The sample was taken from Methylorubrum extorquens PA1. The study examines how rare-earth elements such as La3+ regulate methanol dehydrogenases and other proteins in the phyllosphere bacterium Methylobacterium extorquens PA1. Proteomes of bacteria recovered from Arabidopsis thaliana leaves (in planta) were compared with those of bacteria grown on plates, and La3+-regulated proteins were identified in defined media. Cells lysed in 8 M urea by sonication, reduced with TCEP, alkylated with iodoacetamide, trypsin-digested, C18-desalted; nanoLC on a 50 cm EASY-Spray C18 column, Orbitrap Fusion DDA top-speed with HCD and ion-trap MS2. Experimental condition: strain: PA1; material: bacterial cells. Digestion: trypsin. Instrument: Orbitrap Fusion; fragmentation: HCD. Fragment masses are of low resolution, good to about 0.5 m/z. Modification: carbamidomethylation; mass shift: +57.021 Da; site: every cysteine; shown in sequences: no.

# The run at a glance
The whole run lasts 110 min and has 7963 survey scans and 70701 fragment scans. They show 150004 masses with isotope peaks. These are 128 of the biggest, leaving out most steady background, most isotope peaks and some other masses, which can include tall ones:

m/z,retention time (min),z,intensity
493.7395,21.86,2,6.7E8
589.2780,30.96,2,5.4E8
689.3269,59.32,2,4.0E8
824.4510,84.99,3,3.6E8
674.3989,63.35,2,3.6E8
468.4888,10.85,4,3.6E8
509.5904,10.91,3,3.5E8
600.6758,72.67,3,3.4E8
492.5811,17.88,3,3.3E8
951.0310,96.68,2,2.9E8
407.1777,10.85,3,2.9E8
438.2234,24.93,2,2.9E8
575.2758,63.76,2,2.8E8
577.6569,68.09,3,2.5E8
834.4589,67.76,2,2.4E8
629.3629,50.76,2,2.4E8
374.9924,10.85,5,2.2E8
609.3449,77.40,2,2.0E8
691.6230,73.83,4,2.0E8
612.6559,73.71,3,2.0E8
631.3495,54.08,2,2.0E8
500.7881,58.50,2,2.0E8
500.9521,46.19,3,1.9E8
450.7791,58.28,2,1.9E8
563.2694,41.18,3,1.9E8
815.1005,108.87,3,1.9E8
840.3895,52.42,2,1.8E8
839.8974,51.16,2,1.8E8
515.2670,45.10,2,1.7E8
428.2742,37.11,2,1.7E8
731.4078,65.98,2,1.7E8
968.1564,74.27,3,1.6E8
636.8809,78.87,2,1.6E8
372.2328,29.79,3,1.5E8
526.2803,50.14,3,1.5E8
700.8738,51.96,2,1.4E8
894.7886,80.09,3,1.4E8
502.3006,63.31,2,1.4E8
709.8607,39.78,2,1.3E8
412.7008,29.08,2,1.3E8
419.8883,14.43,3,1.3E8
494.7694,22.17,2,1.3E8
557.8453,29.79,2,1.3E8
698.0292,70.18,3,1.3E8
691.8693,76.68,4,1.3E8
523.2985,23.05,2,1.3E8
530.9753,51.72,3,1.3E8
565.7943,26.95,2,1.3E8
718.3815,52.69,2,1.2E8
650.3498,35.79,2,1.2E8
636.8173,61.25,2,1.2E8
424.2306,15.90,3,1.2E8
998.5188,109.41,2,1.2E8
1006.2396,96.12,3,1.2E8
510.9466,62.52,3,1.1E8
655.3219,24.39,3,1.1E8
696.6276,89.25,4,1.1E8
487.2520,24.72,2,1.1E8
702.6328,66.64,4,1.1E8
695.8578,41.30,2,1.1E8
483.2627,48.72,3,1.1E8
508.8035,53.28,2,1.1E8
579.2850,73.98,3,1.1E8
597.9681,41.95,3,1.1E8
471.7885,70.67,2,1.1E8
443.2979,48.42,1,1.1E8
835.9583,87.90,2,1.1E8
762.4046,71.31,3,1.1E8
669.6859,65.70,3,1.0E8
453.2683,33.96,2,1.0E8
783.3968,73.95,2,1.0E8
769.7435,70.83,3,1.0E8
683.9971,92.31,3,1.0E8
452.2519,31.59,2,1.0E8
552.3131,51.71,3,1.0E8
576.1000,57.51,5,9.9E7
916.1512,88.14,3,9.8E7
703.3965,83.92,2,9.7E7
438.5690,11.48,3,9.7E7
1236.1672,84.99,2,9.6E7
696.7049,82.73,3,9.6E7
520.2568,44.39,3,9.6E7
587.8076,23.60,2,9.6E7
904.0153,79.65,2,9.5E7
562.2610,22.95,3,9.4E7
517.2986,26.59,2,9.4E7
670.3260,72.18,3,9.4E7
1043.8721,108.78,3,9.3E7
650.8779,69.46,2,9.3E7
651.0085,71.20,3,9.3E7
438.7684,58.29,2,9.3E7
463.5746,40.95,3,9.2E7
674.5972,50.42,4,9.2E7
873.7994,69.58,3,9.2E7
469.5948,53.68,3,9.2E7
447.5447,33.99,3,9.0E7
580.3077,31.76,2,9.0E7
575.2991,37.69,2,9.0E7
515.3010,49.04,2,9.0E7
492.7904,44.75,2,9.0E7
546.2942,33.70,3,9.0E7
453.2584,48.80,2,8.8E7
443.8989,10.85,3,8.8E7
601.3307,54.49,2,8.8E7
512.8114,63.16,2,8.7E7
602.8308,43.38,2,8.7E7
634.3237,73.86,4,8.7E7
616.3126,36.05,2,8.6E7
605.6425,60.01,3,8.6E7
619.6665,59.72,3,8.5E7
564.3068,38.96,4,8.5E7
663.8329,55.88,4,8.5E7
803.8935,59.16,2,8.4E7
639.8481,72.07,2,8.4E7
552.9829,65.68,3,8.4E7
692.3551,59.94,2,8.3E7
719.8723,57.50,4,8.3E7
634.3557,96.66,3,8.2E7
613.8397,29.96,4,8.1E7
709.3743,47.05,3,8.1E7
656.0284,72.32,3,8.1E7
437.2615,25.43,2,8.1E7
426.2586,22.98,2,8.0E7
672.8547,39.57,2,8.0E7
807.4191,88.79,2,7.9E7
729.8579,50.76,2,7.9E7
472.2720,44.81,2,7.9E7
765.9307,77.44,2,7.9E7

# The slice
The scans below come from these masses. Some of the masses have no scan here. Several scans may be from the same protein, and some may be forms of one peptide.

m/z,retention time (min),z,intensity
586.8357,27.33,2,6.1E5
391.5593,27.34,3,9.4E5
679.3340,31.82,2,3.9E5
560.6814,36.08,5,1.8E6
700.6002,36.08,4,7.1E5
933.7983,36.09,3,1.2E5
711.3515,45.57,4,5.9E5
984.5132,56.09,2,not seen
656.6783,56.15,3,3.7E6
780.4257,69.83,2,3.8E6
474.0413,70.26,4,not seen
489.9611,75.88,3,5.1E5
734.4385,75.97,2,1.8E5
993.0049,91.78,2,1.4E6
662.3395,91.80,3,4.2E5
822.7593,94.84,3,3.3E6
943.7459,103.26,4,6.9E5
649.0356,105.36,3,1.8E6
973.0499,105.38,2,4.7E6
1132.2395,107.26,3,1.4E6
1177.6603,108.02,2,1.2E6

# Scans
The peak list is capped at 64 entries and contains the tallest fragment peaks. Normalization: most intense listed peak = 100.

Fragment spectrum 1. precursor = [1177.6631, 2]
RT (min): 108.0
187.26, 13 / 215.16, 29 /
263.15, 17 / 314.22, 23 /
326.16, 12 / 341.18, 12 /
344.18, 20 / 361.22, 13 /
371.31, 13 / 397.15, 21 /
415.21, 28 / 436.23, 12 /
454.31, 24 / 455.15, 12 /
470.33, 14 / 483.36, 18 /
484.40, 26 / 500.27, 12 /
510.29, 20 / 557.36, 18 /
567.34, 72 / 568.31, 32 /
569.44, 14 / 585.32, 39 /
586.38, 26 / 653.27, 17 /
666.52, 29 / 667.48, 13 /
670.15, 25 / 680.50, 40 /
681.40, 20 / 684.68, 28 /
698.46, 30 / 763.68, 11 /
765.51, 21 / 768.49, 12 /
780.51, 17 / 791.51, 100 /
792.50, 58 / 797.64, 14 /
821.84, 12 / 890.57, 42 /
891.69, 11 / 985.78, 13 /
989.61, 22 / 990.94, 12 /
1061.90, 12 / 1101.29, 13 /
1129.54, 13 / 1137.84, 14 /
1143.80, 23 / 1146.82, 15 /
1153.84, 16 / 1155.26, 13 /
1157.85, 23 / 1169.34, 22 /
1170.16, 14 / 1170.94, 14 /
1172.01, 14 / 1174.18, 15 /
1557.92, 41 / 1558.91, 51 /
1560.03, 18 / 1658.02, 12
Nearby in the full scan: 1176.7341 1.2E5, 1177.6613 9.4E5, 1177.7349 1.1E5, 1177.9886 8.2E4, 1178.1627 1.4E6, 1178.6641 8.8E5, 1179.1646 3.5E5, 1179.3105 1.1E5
Ion assignments: 361.22: y2, 791.51: y6, 890.57: y7, 989.61: y8, 1557.92: y14, 215.16: b2, 344.18: b3, 415.21: b4, 585.32: b6, 698.46: b7, 797.64: b8, 326.16: b3-H2O, 510.29: b5-H2O, 567.34: b6-H2O, 780.51: b8-NH3, 187.26: a2, 500.27: a5, 557.36: a6, 680.50: y12^2+ or b7-H2O, 568.31: b6-H2O 13C, 792.50: y6 13C, 891.69: y7 13C
Interpretation: TIEALGIVPTAVEAVVPGYLWR
Posterior probability: 0.99
From: NADH dehydrogenase (Ubiquinone) (Mchl_0755, B7L0F1, Methylorubrum extorquens)

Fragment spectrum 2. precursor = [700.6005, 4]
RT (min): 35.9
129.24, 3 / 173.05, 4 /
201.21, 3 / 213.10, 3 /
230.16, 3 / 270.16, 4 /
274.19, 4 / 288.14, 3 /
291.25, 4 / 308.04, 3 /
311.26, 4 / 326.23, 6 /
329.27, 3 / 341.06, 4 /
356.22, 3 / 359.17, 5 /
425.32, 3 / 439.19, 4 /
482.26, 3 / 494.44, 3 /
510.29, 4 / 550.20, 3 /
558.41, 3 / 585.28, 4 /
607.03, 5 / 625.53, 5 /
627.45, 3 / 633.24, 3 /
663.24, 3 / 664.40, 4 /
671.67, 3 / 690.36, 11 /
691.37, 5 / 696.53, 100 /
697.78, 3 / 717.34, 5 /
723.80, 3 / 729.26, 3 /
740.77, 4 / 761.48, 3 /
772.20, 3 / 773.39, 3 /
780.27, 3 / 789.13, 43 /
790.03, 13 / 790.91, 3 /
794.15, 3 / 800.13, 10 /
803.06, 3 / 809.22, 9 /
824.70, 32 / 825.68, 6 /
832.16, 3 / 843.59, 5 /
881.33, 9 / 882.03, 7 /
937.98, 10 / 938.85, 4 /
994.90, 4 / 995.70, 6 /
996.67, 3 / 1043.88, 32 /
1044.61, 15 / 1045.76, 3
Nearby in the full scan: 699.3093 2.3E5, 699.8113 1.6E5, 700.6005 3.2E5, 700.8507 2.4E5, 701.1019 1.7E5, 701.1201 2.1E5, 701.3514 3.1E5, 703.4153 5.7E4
Ion assignments: 329.27: y3, 789.13: y14^2+, 937.98: y17^2+, 1043.88: y19^2+, 288.14: b3, 359.17: b4, 690.36: y19-H2O^3+ or y19-NH3^3+, 824.70: y15^2+ or b24^3+
Interpretation: GTEAQAGVPDLLAPHSESTQSTHRPGR
Posterior probability: 0.99
From: NADH dehydrogenase (Ubiquinone) (Mchl_0755, B7L0F1, Methylorubrum extorquens)

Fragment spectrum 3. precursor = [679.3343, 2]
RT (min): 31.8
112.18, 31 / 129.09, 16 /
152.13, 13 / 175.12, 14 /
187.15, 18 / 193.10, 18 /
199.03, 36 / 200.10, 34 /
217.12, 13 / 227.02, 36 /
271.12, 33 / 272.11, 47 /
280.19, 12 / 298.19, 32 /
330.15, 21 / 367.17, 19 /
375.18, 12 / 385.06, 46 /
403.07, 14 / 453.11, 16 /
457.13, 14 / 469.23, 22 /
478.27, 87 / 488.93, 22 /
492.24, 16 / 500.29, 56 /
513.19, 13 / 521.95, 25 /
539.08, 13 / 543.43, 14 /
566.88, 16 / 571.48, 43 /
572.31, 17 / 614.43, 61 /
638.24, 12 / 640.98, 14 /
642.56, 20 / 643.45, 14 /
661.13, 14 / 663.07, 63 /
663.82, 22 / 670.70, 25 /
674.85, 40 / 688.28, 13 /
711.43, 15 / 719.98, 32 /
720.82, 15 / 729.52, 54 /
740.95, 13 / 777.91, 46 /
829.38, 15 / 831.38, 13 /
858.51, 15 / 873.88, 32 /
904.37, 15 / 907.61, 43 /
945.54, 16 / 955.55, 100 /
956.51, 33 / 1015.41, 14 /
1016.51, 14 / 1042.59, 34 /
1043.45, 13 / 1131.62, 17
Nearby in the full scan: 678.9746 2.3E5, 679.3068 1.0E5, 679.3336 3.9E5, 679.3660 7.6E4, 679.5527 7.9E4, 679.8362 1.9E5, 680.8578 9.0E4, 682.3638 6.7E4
Ion assignments: 175.12: y1, 642.56: y6, 729.52: y7, 955.55: y9, 478.27: y9^2+, 1042.59: y10, 521.95: y10^2+, 217.12: b2, 711.43: y7-H2O, 199.03: b2-H2O, 298.19: b3-H2O, 375.18: a4, 403.07: b4 or y3, 500.29: y4 or b5, 571.48: y5 or y11^2+, 858.51: y8 or b9, 670.70: parent-H2O^2+, 956.51: y9 13C, 1043.45: y10 13C
Interpretation: ESVSPESAAPVER
Posterior probability: 0.99
From: PilZ domain-containing protein (KEC54_03700, A0AAX3WGK4, Methylorubrum extorquens)

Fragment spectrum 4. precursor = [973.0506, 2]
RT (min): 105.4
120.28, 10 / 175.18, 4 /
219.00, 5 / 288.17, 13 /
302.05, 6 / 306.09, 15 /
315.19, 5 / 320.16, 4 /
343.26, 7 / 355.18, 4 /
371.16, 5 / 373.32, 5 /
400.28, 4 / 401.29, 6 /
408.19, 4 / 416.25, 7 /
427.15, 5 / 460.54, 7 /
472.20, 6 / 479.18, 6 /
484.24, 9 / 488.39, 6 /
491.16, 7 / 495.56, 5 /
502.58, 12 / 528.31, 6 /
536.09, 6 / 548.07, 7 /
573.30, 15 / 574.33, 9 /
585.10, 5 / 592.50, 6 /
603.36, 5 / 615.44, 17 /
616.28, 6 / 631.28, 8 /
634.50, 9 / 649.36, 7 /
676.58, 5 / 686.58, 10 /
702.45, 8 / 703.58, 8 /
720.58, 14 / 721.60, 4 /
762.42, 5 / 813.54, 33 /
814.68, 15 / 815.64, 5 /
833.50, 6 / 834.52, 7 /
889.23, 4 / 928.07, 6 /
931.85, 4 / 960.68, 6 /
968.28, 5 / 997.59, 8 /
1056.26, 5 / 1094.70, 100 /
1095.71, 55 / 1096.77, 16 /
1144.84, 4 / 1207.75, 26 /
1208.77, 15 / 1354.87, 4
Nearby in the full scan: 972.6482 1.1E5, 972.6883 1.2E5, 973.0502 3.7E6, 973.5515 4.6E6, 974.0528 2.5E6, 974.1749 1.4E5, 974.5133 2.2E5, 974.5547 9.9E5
Ion assignments: 175.18: y1, 603.36: y6, 813.54: y8, 997.59: y10, 1094.70: y11, 548.07: y11^2+, 1207.75: y12, 1354.87: y13, 219.00: b2, 306.09: b3, 288.17: b3-H2O, 401.29: b4-H2O, 472.20: b5-H2O, 573.30: b6-H2O, 833.50: b8-H2O, 814.68: y8 13C, 1095.71: y11 13C, 1208.77: y12 13C
Interpretation: FASLATFLPALPLAGAQTR
Posterior probability: 0.99
From: NADH dehydrogenase (Ubiquinone) (Mchl_0755, B7L0F1, Methylorubrum extorquens)

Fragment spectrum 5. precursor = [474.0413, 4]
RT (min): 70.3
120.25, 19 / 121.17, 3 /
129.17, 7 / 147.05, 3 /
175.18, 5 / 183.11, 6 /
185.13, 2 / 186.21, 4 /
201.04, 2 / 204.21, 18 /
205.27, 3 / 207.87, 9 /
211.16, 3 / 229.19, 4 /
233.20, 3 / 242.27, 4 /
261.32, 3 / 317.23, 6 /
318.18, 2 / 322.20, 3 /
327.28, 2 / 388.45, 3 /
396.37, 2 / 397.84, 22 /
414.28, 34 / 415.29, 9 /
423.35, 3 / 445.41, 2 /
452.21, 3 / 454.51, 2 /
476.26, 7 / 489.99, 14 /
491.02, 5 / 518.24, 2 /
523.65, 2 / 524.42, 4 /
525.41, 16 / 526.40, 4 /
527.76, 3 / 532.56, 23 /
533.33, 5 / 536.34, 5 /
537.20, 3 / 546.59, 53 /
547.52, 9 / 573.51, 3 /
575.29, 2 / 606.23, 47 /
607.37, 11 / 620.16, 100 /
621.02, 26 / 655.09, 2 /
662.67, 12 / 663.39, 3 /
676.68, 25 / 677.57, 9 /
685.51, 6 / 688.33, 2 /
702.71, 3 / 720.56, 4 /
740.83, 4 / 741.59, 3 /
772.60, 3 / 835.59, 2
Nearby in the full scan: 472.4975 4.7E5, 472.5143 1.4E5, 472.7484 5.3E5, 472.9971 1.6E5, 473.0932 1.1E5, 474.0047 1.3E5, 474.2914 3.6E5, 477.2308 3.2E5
Ion assignments: 147.05: y1, 204.21: y2, 317.23: y3, 414.28: y4, 207.87: y4^2+, 397.84: b7^2+, 489.99: b9^2+, 546.59: b10^2+, 620.16: b11^2+, 676.68: b12^2+, 525.41: y5-NH3, 242.27: a3, 120.25: Imm-F, 415.29: y4 13C, 526.40: y5-NH3 13C
Interpretation: VAVRRPDLALFLQPLGK
Posterior probability: 0.99
From: NADH dehydrogenase (Ubiquinone) (Mchl_0755, B7L0F1, Methylorubrum extorquens)

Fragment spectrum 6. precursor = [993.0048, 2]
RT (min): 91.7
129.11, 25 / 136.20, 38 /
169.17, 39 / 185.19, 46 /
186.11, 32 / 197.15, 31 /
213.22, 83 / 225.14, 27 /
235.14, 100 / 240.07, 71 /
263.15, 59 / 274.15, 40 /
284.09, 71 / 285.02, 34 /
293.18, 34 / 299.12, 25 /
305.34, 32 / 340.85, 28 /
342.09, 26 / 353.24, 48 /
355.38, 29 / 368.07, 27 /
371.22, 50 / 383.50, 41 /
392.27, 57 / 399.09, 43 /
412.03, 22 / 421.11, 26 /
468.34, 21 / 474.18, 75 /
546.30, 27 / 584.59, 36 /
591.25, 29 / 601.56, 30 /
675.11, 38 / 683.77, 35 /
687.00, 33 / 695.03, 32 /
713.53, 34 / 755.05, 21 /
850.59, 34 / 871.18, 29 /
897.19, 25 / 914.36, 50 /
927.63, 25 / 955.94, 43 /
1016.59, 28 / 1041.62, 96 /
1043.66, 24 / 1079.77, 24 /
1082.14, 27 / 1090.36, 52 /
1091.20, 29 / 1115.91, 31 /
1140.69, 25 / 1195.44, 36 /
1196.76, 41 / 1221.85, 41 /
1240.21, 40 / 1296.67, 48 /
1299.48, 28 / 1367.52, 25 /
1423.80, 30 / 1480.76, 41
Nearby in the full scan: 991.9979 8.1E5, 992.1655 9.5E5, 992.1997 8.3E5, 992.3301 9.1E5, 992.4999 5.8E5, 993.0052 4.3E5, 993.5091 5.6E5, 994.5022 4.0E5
Ion assignments: 274.15: y2, 421.11: y3, 713.53: y5, 927.63: y7, 1041.62: y8, 1140.69: y9, 683.77: y11^2+, 1423.80: y12, 1480.76: y13, 263.15: b2, 392.27: b3, 235.14: a2, 591.25: a6, 136.20: Imm-Y
Interpretation: VYELGGPEVNTLEYFVR
Posterior probability: 0.99
From: NADH dehydrogenase (Ubiquinone) (Mchl_0755, B7L0F1, Methylorubrum extorquens)

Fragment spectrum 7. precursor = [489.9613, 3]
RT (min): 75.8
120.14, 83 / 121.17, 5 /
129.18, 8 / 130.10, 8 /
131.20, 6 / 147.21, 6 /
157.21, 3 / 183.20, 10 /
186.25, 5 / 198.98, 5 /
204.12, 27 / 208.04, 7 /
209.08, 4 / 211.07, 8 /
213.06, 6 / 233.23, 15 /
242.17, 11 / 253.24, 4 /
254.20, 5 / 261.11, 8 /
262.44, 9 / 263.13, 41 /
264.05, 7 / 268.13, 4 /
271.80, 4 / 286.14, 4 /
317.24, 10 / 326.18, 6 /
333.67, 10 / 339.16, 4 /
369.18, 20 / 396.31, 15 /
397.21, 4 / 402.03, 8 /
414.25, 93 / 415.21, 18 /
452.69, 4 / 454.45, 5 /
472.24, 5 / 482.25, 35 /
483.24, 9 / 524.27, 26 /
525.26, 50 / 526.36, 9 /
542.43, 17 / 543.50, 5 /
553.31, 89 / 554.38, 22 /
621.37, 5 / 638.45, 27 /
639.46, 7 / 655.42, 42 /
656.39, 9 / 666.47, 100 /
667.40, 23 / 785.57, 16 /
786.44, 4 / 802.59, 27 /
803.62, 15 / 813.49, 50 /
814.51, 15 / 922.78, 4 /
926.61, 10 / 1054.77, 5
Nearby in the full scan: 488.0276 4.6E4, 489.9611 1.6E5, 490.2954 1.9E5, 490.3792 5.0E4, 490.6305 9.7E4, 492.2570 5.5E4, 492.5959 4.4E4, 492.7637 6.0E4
Relative to scan 5, the neutral mass is about 425.27 Da lighter. Recurring here: scan 5's y1, y2, y3 and y4. Shifted by that mass, divided by the ion's charge: scan 5's b10^2+ to 333.67 (b6^2+ here).
Ion assignments: 147.21: y1, 204.12: y2, 317.24: y3, 414.25: y4, 542.43: y5, 271.80: y5^2+, 655.42: y6, 802.59: y7, 402.03: y7^2+, 254.20: b2, 369.18: b3, 482.25: b4, 553.31: b5, 666.47: b6, 333.67: b6^2+, 813.49: b7, 926.61: b8, 396.31: y4-H2O, 524.27: y5-H2O, 129.18: a1 or y1-H2O, 525.26: y5-NH3 or a5, 120.14: Imm-F, 415.21: y4 13C, 483.24: b4 13C, 543.50: y5 13C, 554.38: b5 13C, 667.40: b6 13C, 803.62: y7 13C, 814.51: b7 13C
Interpretation: RPDLALFLQPLGK
Posterior probability: 0.99
From: NADH dehydrogenase (Ubiquinone) (Mchl_0755, B7L0F1, Methylorubrum extorquens)

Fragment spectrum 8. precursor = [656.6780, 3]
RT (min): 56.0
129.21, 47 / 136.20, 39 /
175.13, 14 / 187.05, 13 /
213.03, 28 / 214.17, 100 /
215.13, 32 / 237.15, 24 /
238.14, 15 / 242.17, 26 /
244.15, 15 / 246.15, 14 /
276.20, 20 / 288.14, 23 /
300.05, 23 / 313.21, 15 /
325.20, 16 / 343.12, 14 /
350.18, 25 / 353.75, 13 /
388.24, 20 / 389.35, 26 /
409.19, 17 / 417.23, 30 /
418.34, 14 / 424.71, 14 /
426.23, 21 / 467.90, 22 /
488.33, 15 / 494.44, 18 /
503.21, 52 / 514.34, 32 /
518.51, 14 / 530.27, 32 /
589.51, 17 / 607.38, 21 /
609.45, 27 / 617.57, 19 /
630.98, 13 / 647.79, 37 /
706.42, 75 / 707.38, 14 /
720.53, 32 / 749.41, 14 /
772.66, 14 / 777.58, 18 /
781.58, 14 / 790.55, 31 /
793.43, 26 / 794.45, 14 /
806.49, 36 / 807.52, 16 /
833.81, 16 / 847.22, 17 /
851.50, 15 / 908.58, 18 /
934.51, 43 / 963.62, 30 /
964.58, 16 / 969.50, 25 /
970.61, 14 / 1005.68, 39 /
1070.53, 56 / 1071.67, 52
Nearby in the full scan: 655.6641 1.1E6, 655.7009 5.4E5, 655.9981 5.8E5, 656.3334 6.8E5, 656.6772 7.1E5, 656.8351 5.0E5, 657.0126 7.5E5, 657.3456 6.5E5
Ion assignments: 175.13: y1, 246.15: y2, 409.19: y3, 609.45: y5, 706.42: y6, 353.75: y6^2+, 793.43: y7, 908.58: y8, 1005.68: y9, 503.21: y9^2+, 213.03: b2, 350.18: b3, 607.38: b6, 720.53: b7, 777.58: b8, 389.35: b8^2+, 424.71: b9^2+, 963.62: b10, 136.20: Imm-Y, 707.38: y6 13C, 794.45: y7 13C, 964.58: b10 13C
Interpretation: LVHVSALGADPDSPSLYAR
Posterior probability: 0.99
From: NADH dehydrogenase (Ubiquinone) (Mchl_0755, B7L0F1, Methylorubrum extorquens)

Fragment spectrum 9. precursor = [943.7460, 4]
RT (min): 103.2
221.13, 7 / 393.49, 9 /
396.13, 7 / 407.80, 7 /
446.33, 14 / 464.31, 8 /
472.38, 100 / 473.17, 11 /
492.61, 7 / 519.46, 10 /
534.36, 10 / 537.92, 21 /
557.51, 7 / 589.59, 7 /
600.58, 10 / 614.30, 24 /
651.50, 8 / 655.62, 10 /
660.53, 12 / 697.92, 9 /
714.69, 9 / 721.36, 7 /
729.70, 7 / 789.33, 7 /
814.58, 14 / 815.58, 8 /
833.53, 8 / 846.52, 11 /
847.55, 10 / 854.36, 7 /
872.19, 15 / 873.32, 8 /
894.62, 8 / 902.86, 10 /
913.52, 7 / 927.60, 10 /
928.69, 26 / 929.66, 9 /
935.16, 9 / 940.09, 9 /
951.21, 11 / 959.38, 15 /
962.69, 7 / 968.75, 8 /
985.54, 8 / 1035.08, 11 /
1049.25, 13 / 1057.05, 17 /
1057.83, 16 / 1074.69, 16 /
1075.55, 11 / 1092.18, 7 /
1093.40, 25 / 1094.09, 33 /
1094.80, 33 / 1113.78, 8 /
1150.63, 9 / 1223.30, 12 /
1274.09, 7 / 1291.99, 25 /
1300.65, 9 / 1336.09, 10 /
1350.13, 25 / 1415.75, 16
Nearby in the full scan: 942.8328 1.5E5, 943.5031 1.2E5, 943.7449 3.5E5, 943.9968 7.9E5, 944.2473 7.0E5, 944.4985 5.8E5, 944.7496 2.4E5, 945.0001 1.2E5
Ion assignments: 446.33: y4, 660.53: y6, 846.52: y8, 472.38: y9^2+, 1074.69: y10, 537.92: y10^2+, 872.19: y17^2+, 928.69: y18^2+, 1223.30: y23^2+, 1274.09: y24^2+, 814.58: b8, 407.80: b8^2+, 927.60: b9, 464.31: b9^2+, 1113.78: b11, 557.51: b11^2+, 902.86: b17^2+, 959.38: b18^2+, 1094.09: b20^2+, 1300.65: b25^2+, 614.30: b6 or b12^2+, 815.58: b8 13C, 1075.55: y10 13C
Interpretation: ARISADSIIEGLTFDDVLLRPAASSVMPGEVDIASR
Posterior probability: 0.99
From: Inosine-5'-monophosphate dehydrogenase (guaB, A0A1S1P243, Methylorubrum extorquens)

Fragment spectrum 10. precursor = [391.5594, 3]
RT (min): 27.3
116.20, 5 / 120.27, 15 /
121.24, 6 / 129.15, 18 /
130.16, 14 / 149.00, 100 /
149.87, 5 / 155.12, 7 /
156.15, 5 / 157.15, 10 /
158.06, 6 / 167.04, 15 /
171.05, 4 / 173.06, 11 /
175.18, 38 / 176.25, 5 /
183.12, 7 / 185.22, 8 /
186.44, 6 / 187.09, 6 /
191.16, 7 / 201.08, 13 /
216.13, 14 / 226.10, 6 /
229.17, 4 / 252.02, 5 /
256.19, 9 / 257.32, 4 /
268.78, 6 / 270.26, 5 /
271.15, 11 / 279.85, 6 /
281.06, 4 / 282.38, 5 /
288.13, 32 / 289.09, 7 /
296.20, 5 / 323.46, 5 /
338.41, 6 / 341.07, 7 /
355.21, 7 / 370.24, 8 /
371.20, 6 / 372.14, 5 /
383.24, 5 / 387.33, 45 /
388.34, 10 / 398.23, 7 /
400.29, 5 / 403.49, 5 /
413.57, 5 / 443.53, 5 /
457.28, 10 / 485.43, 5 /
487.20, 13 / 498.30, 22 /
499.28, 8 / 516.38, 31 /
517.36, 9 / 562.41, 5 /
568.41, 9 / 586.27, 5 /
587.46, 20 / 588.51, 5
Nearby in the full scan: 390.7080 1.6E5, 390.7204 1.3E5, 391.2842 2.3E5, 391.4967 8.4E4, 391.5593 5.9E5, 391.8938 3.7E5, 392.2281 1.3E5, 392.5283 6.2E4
Ion assignments: 175.18: y1, 288.13: y2, 387.33: y3, 516.38: y4, 587.46: y5, 216.13: b2, 400.29: b4, 457.28: b5, 157.15: y1-H2O, 271.15: y2-NH3, 370.24: y3-NH3, 498.30: y4-H2O, 568.41: b6-H2O, 388.34: y3 13C, 499.28: y4-H2O 13C, 517.36: y4 13C, 588.51: y5 13C
Interpretation: SKALGEAEVLR
Posterior probability: 0.99
From: NADH dehydrogenase (Ubiquinone) (Mchl_0755, B7L0F1, Methylorubrum extorquens)

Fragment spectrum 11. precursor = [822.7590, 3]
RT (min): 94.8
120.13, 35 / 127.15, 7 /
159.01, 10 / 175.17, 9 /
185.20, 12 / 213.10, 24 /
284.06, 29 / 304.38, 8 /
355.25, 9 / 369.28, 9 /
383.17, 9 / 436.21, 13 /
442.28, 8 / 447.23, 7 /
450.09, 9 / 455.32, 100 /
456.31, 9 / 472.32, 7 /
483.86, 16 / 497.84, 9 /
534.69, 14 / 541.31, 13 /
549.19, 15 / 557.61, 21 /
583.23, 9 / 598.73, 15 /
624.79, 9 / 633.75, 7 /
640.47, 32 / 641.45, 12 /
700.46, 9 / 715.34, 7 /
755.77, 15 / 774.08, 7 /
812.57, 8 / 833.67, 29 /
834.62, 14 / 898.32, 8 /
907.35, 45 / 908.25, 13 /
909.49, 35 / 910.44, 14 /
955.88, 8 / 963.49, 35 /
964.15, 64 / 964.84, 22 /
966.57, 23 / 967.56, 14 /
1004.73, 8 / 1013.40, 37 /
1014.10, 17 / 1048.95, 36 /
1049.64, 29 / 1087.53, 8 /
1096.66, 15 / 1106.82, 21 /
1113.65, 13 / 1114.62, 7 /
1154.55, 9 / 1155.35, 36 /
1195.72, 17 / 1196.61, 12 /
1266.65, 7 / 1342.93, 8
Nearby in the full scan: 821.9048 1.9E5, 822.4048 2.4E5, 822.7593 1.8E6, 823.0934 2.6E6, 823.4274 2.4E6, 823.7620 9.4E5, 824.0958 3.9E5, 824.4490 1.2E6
Ion assignments: 175.17: y1, 436.21: y3, 583.23: y4, 640.47: y5, 812.57: y7, 909.49: y8, 455.32: y8^2+, 966.57: y9, 483.86: y9^2+, 1113.65: y10, 557.61: y10^2+, 755.77: y14^2+, 833.67: y15^2+, 907.35: y16^2+, 963.49: y17^2+, 1013.40: y18^2+, 1048.95: y19^2+, 1154.55: y21^2+, 159.01: b2, 442.28: b5, 541.31: b6, 1096.66: y10-NH3, 120.13: Imm-F, 641.45: y5 13C, 910.44: y8 13C, 967.56: y9 13C, 1114.62: y10 13C
Interpretation: ASPDAVIFRPSLVFGPGDGFFNR
Posterior probability: 0.99
From: NADH dehydrogenase (Ubiquinone) (Mchl_0755, B7L0F1, Methylorubrum extorquens)

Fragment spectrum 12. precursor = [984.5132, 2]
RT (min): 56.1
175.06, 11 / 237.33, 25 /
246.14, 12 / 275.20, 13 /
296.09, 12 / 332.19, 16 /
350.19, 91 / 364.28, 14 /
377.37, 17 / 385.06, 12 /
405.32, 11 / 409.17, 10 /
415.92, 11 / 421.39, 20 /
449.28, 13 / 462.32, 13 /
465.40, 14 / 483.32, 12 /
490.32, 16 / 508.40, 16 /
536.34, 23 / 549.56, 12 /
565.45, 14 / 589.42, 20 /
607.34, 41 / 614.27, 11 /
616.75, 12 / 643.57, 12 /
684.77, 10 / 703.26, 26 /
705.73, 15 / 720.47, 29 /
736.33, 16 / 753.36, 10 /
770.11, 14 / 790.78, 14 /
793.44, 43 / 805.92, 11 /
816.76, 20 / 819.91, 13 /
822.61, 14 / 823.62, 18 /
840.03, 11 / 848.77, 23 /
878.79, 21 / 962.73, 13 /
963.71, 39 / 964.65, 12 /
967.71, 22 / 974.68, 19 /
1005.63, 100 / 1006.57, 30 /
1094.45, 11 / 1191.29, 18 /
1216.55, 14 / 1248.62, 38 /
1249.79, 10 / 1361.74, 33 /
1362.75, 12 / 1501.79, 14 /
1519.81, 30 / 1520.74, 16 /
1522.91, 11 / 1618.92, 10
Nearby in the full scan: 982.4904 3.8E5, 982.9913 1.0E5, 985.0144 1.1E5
Same neutral mass as scan 8, at another charge and at about the same time. Shared peaks include that scan's b6, b7, b10, y1, y2, y3, y7 and y9.
Ion assignments: 175.06: y1, 246.14: y2, 409.17: y3, 793.44: y7, 1005.63: y9, 1248.62: y12, 1361.74: y13, 1519.81: y15, 1618.92: y16, 350.19: b3, 449.28: b4, 536.34: b5, 607.34: b6, 720.47: b7, 963.71: b10, 1501.79: y15-H2O, 332.19: b3-H2O, 589.42: b6-H2O, 421.39: a4, 508.40: a5, 964.65: b10 13C, 1006.57: y9 13C, 1249.79: y12 13C, 1362.75: y13 13C, 1520.74: y15 13C
Interpretation: LVHVSALGADPDSPSLYAR
Posterior probability: 0.99
From: NADH dehydrogenase (Ubiquinone) (Mchl_0755, B7L0F1, Methylorubrum extorquens)

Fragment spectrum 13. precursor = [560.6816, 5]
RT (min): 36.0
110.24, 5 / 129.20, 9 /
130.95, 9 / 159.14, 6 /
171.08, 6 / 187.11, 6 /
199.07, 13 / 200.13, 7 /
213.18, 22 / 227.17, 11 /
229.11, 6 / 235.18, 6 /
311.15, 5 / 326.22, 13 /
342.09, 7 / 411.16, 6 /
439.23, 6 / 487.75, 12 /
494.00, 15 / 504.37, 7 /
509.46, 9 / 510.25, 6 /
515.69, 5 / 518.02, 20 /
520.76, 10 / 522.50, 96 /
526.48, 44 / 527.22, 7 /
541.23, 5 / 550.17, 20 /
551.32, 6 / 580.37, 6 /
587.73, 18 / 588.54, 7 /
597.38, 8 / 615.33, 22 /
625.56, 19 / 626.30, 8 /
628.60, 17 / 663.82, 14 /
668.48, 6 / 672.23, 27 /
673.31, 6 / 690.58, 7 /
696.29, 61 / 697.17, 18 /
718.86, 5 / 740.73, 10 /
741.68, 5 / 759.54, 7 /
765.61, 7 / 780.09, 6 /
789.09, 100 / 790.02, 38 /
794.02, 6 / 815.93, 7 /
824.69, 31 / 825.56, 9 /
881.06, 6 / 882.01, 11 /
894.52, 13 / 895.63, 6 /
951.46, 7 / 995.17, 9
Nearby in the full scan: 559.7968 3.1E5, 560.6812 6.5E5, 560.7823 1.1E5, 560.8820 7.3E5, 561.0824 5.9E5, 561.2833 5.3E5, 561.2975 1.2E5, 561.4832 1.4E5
Ion assignments: 628.60: y11^2+, 740.73: y13^2+, 494.00: y13^3+, 789.09: y14^2+, 526.48: y14^3+, 550.17: y15^3+, 625.56: y17^3+, 995.17: y18^2+, 663.82: y18^3+, 159.14: b2, 615.33: b7, 311.15: y3-H2O, 541.23: b6-NH3, 597.38: b7-H2O, 130.95: a2, 696.29: y19^3+ or b8-H2O, 824.69: y15^2+ or b24^3+, 110.24: Imm-H
Interpretation: GTEAQAGVPDLLAPHSESTQSTHRPGR
Posterior probability: 0.99
From: NADH dehydrogenase (Ubiquinone) (Mchl_0755, B7L0F1, Methylorubrum extorquens)

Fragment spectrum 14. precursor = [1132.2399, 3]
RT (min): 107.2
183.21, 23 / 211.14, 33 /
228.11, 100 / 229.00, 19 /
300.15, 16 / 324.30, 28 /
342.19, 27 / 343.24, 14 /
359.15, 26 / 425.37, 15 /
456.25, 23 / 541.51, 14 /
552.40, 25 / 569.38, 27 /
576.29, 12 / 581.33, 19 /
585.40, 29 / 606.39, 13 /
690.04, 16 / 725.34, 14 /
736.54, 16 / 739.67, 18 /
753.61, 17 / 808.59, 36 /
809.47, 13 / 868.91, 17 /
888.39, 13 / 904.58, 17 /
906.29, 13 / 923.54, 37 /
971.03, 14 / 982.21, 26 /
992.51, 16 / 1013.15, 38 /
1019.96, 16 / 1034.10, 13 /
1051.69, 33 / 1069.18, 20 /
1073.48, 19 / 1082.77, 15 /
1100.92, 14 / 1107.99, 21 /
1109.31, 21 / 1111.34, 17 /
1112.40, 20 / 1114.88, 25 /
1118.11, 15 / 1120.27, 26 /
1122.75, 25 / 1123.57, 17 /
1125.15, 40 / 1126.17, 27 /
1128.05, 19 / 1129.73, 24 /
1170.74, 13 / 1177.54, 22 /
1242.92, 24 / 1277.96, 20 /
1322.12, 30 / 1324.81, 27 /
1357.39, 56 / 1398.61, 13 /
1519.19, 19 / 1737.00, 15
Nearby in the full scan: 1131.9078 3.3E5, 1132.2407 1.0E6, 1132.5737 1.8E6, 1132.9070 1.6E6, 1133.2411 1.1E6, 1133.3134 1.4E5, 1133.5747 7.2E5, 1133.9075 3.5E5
Ion assignments: 425.37: y3, 581.33: y5, 808.59: y8, 923.54: y9, 1051.69: y10, 1122.75: y11, 1324.81: y13, 1737.00: y17, 868.91: y17^2+, 904.58: y18^2+, 1019.96: y20^2+, 1069.18: y21^2+, 1177.54: y23^2+, 1242.92: y24^2+, 1322.12: y26^2+, 1357.39: y27^2+, 1519.19: y30^2+, 1013.15: y30^3+, 228.11: b2, 359.15: b3, 456.25: b4, 569.38: b5, 753.61: b7, 211.14: b2-NH3, 342.19: b3-NH3, 552.40: b5-NH3, 736.54: b7-NH3, 1128.05: b22-H2O^2+, 809.47: y8 13C, 1123.57: y11 13C
Interpretation: LNMPIIASAMDTVTEAPMAIAMAQN[Deamidated]GGLGVIHR
Posterior probability: 0.95
From: Inosine-5'-monophosphate dehydrogenase (guaB, A0A1S1P243, Methylorubrum extorquens)

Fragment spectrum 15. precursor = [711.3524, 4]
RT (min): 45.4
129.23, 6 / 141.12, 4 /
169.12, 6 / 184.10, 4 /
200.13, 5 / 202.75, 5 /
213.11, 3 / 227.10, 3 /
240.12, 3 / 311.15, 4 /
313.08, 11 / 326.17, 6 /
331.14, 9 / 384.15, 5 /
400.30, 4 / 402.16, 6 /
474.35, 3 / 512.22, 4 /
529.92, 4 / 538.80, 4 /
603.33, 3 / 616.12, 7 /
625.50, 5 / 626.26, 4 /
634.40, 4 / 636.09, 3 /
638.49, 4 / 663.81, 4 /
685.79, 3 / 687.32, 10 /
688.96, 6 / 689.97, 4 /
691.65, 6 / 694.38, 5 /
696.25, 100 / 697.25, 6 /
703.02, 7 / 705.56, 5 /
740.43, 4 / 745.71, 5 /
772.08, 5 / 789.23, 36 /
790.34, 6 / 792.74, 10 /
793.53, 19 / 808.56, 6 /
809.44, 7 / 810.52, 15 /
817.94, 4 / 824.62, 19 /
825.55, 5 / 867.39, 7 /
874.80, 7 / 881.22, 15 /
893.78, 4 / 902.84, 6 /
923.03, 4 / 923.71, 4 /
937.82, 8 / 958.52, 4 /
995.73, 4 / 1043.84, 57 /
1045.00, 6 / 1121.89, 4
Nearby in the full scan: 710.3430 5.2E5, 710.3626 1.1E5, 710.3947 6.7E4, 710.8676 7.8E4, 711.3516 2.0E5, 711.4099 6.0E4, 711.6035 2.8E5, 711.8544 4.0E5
Against scan 2, the neutral mass is about 43.01 Da heavier. The peaks in common include scan 2's y14^2+, y17^2+ and y19^2+. Moved by the same mass: scan 2's b3 to 331.14, b4 to 402.16.
Ion assignments: 810.52: y7, 789.23: y14^2+, 824.62: y15^2+, 937.82: y17^2+, 1043.84: y19^2+, 696.25: y19^3+, 331.14: b3, 402.16: b4, 793.53: y7-NH3, 184.10: b2-H2O, 313.08: b3-H2O, 384.15: b4-H2O, 512.22: b5-H2O, 881.22: y16^2+ or y25^3+
Interpretation: [Carbamyl]-GTEAQAGVPDLLAPHSESTQSTHRPGR
Posterior probability: 0.80
From: NADH dehydrogenase (Ubiquinone) (Mchl_0755, B7L0F1, Methylorubrum extorquens), if the peptide is right

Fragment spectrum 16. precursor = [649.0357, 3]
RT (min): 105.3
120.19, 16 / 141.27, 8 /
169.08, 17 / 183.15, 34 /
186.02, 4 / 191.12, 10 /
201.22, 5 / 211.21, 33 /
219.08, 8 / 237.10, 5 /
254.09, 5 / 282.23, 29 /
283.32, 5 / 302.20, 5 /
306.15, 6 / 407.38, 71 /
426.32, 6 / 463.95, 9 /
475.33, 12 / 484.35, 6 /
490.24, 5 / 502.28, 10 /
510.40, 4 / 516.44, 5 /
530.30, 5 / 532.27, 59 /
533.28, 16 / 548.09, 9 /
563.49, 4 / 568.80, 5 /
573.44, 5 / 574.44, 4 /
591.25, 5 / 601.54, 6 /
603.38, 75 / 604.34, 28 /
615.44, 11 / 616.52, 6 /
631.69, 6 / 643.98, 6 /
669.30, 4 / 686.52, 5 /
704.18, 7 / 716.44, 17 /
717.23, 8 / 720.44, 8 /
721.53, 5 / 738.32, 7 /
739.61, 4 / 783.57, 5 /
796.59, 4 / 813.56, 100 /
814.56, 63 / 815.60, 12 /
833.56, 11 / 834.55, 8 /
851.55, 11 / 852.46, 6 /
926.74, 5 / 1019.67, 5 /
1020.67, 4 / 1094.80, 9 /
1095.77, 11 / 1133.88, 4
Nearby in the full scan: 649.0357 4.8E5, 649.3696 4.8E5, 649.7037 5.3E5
The same neutral mass as scan 4, at another charge and at about the same time. The peaks in common include that scan's b2, b3, y6, y8, y11 and y11^2+.
Ion assignments: 475.33: y4, 532.27: y5, 603.38: y6, 302.20: y6^2+, 716.44: y7, 813.56: y8, 407.38: y8^2+, 926.74: y9, 463.95: y9^2+, 1094.80: y11, 548.09: y11^2+, 219.08: b2, 306.15: b3, 490.24: b5, 591.25: b6, 738.32: b7, 851.55: b8, 1019.67: b10, 510.40: b10^2+, 615.44: b12^2+, 573.44: b6-H2O, 720.44: b7-H2O, 833.56: b8-H2O, 191.12: a2, 120.19: Imm-F, 533.28: y5 13C, 814.56: y8 13C, 834.55: b8-H2O 13C, 852.46: b8 13C
Interpretation: FASLATFLPALPLAGAQTR
Posterior probability: 0.99
From: NADH dehydrogenase (Ubiquinone) (Mchl_0755, B7L0F1, Methylorubrum extorquens)

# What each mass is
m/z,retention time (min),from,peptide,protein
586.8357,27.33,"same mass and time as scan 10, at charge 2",SKALGEAEVLR,NADH dehydrogenase (Ubiquinone) (B7L0F1)
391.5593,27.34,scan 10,SKALGEAEVLR,NADH dehydrogenase (Ubiquinone) (B7L0F1)
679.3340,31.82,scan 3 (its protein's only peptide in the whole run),ESVSPESAAPVER,PilZ domain-containing protein (A0AAX3WGK4) (rests on one peptide)
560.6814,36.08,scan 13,GTEAQAGVPDLLAPHSESTQSTHRPGR,NADH dehydrogenase (Ubiquinone) (B7L0F1)
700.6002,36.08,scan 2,GTEAQAGVPDLLAPHSESTQSTHRPGR,NADH dehydrogenase (Ubiquinone) (B7L0F1)
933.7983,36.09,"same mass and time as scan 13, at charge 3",GTEAQAGVPDLLAPHSESTQSTHRPGR,NADH dehydrogenase (Ubiquinone) (B7L0F1)
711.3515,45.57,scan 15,[Carbamyl]-GTEAQAGVPDLLAPHSESTQSTHRPGR (uncertain),"NADH dehydrogenase (Ubiquinone) (B7L0F1), if the peptide is right"
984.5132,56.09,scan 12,LVHVSALGADPDSPSLYAR,NADH dehydrogenase (Ubiquinone) (B7L0F1)
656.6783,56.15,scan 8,LVHVSALGADPDSPSLYAR,NADH dehydrogenase (Ubiquinone) (B7L0F1)
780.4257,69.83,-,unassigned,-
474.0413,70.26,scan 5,VAVRRPDLALFLQPLGK,NADH dehydrogenase (Ubiquinone) (B7L0F1)
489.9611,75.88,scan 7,RPDLALFLQPLGK,NADH dehydrogenase (Ubiquinone) (B7L0F1)
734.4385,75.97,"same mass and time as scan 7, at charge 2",RPDLALFLQPLGK,NADH dehydrogenase (Ubiquinone) (B7L0F1)
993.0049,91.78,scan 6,VYELGGPEVNTLEYFVR,NADH dehydrogenase (Ubiquinone) (B7L0F1)
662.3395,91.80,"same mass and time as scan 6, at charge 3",VYELGGPEVNTLEYFVR,NADH dehydrogenase (Ubiquinone) (B7L0F1)
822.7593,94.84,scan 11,ASPDAVIFRPSLVFGPGDGFFNR,NADH dehydrogenase (Ubiquinone) (B7L0F1)
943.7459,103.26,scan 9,ARISADSIIEGLTFDDVLLRPAASSVMPGEVDIASR,guaB
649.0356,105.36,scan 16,FASLATFLPALPLAGAQTR,NADH dehydrogenase (Ubiquinone) (B7L0F1)
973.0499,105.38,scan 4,FASLATFLPALPLAGAQTR,NADH dehydrogenase (Ubiquinone) (B7L0F1)
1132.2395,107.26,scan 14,LNMPIIASAMDTVTEAPMAIAMAQN[Deamidated]GGLGVIHR,guaB
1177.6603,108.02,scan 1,TIEALGIVPTAVEAVVPGYLWR,NADH dehydrogenase (Ubiquinone) (B7L0F1)

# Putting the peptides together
- Scans 1, 2, 4, 5, 6, 7, 8, 10, 11, 12, 13 and 16: 9 peptides of NADH dehydrogenase (Ubiquinone) (Mchl_0755, B7L0F1, Methylorubrum extorquens). These scans cover residues 45-61, 125-196, 222-238, 306-327 and 339-365 of its 389 residues. Scan 15 may belong here too.
- Scans 9 and 14: 2 peptides of Inosine-5'-monophosphate dehydrogenase (guaB, A0A1S1P243, Methylorubrum extorquens). These scans cover residues 2-37 and 44-76 of its 496 residues.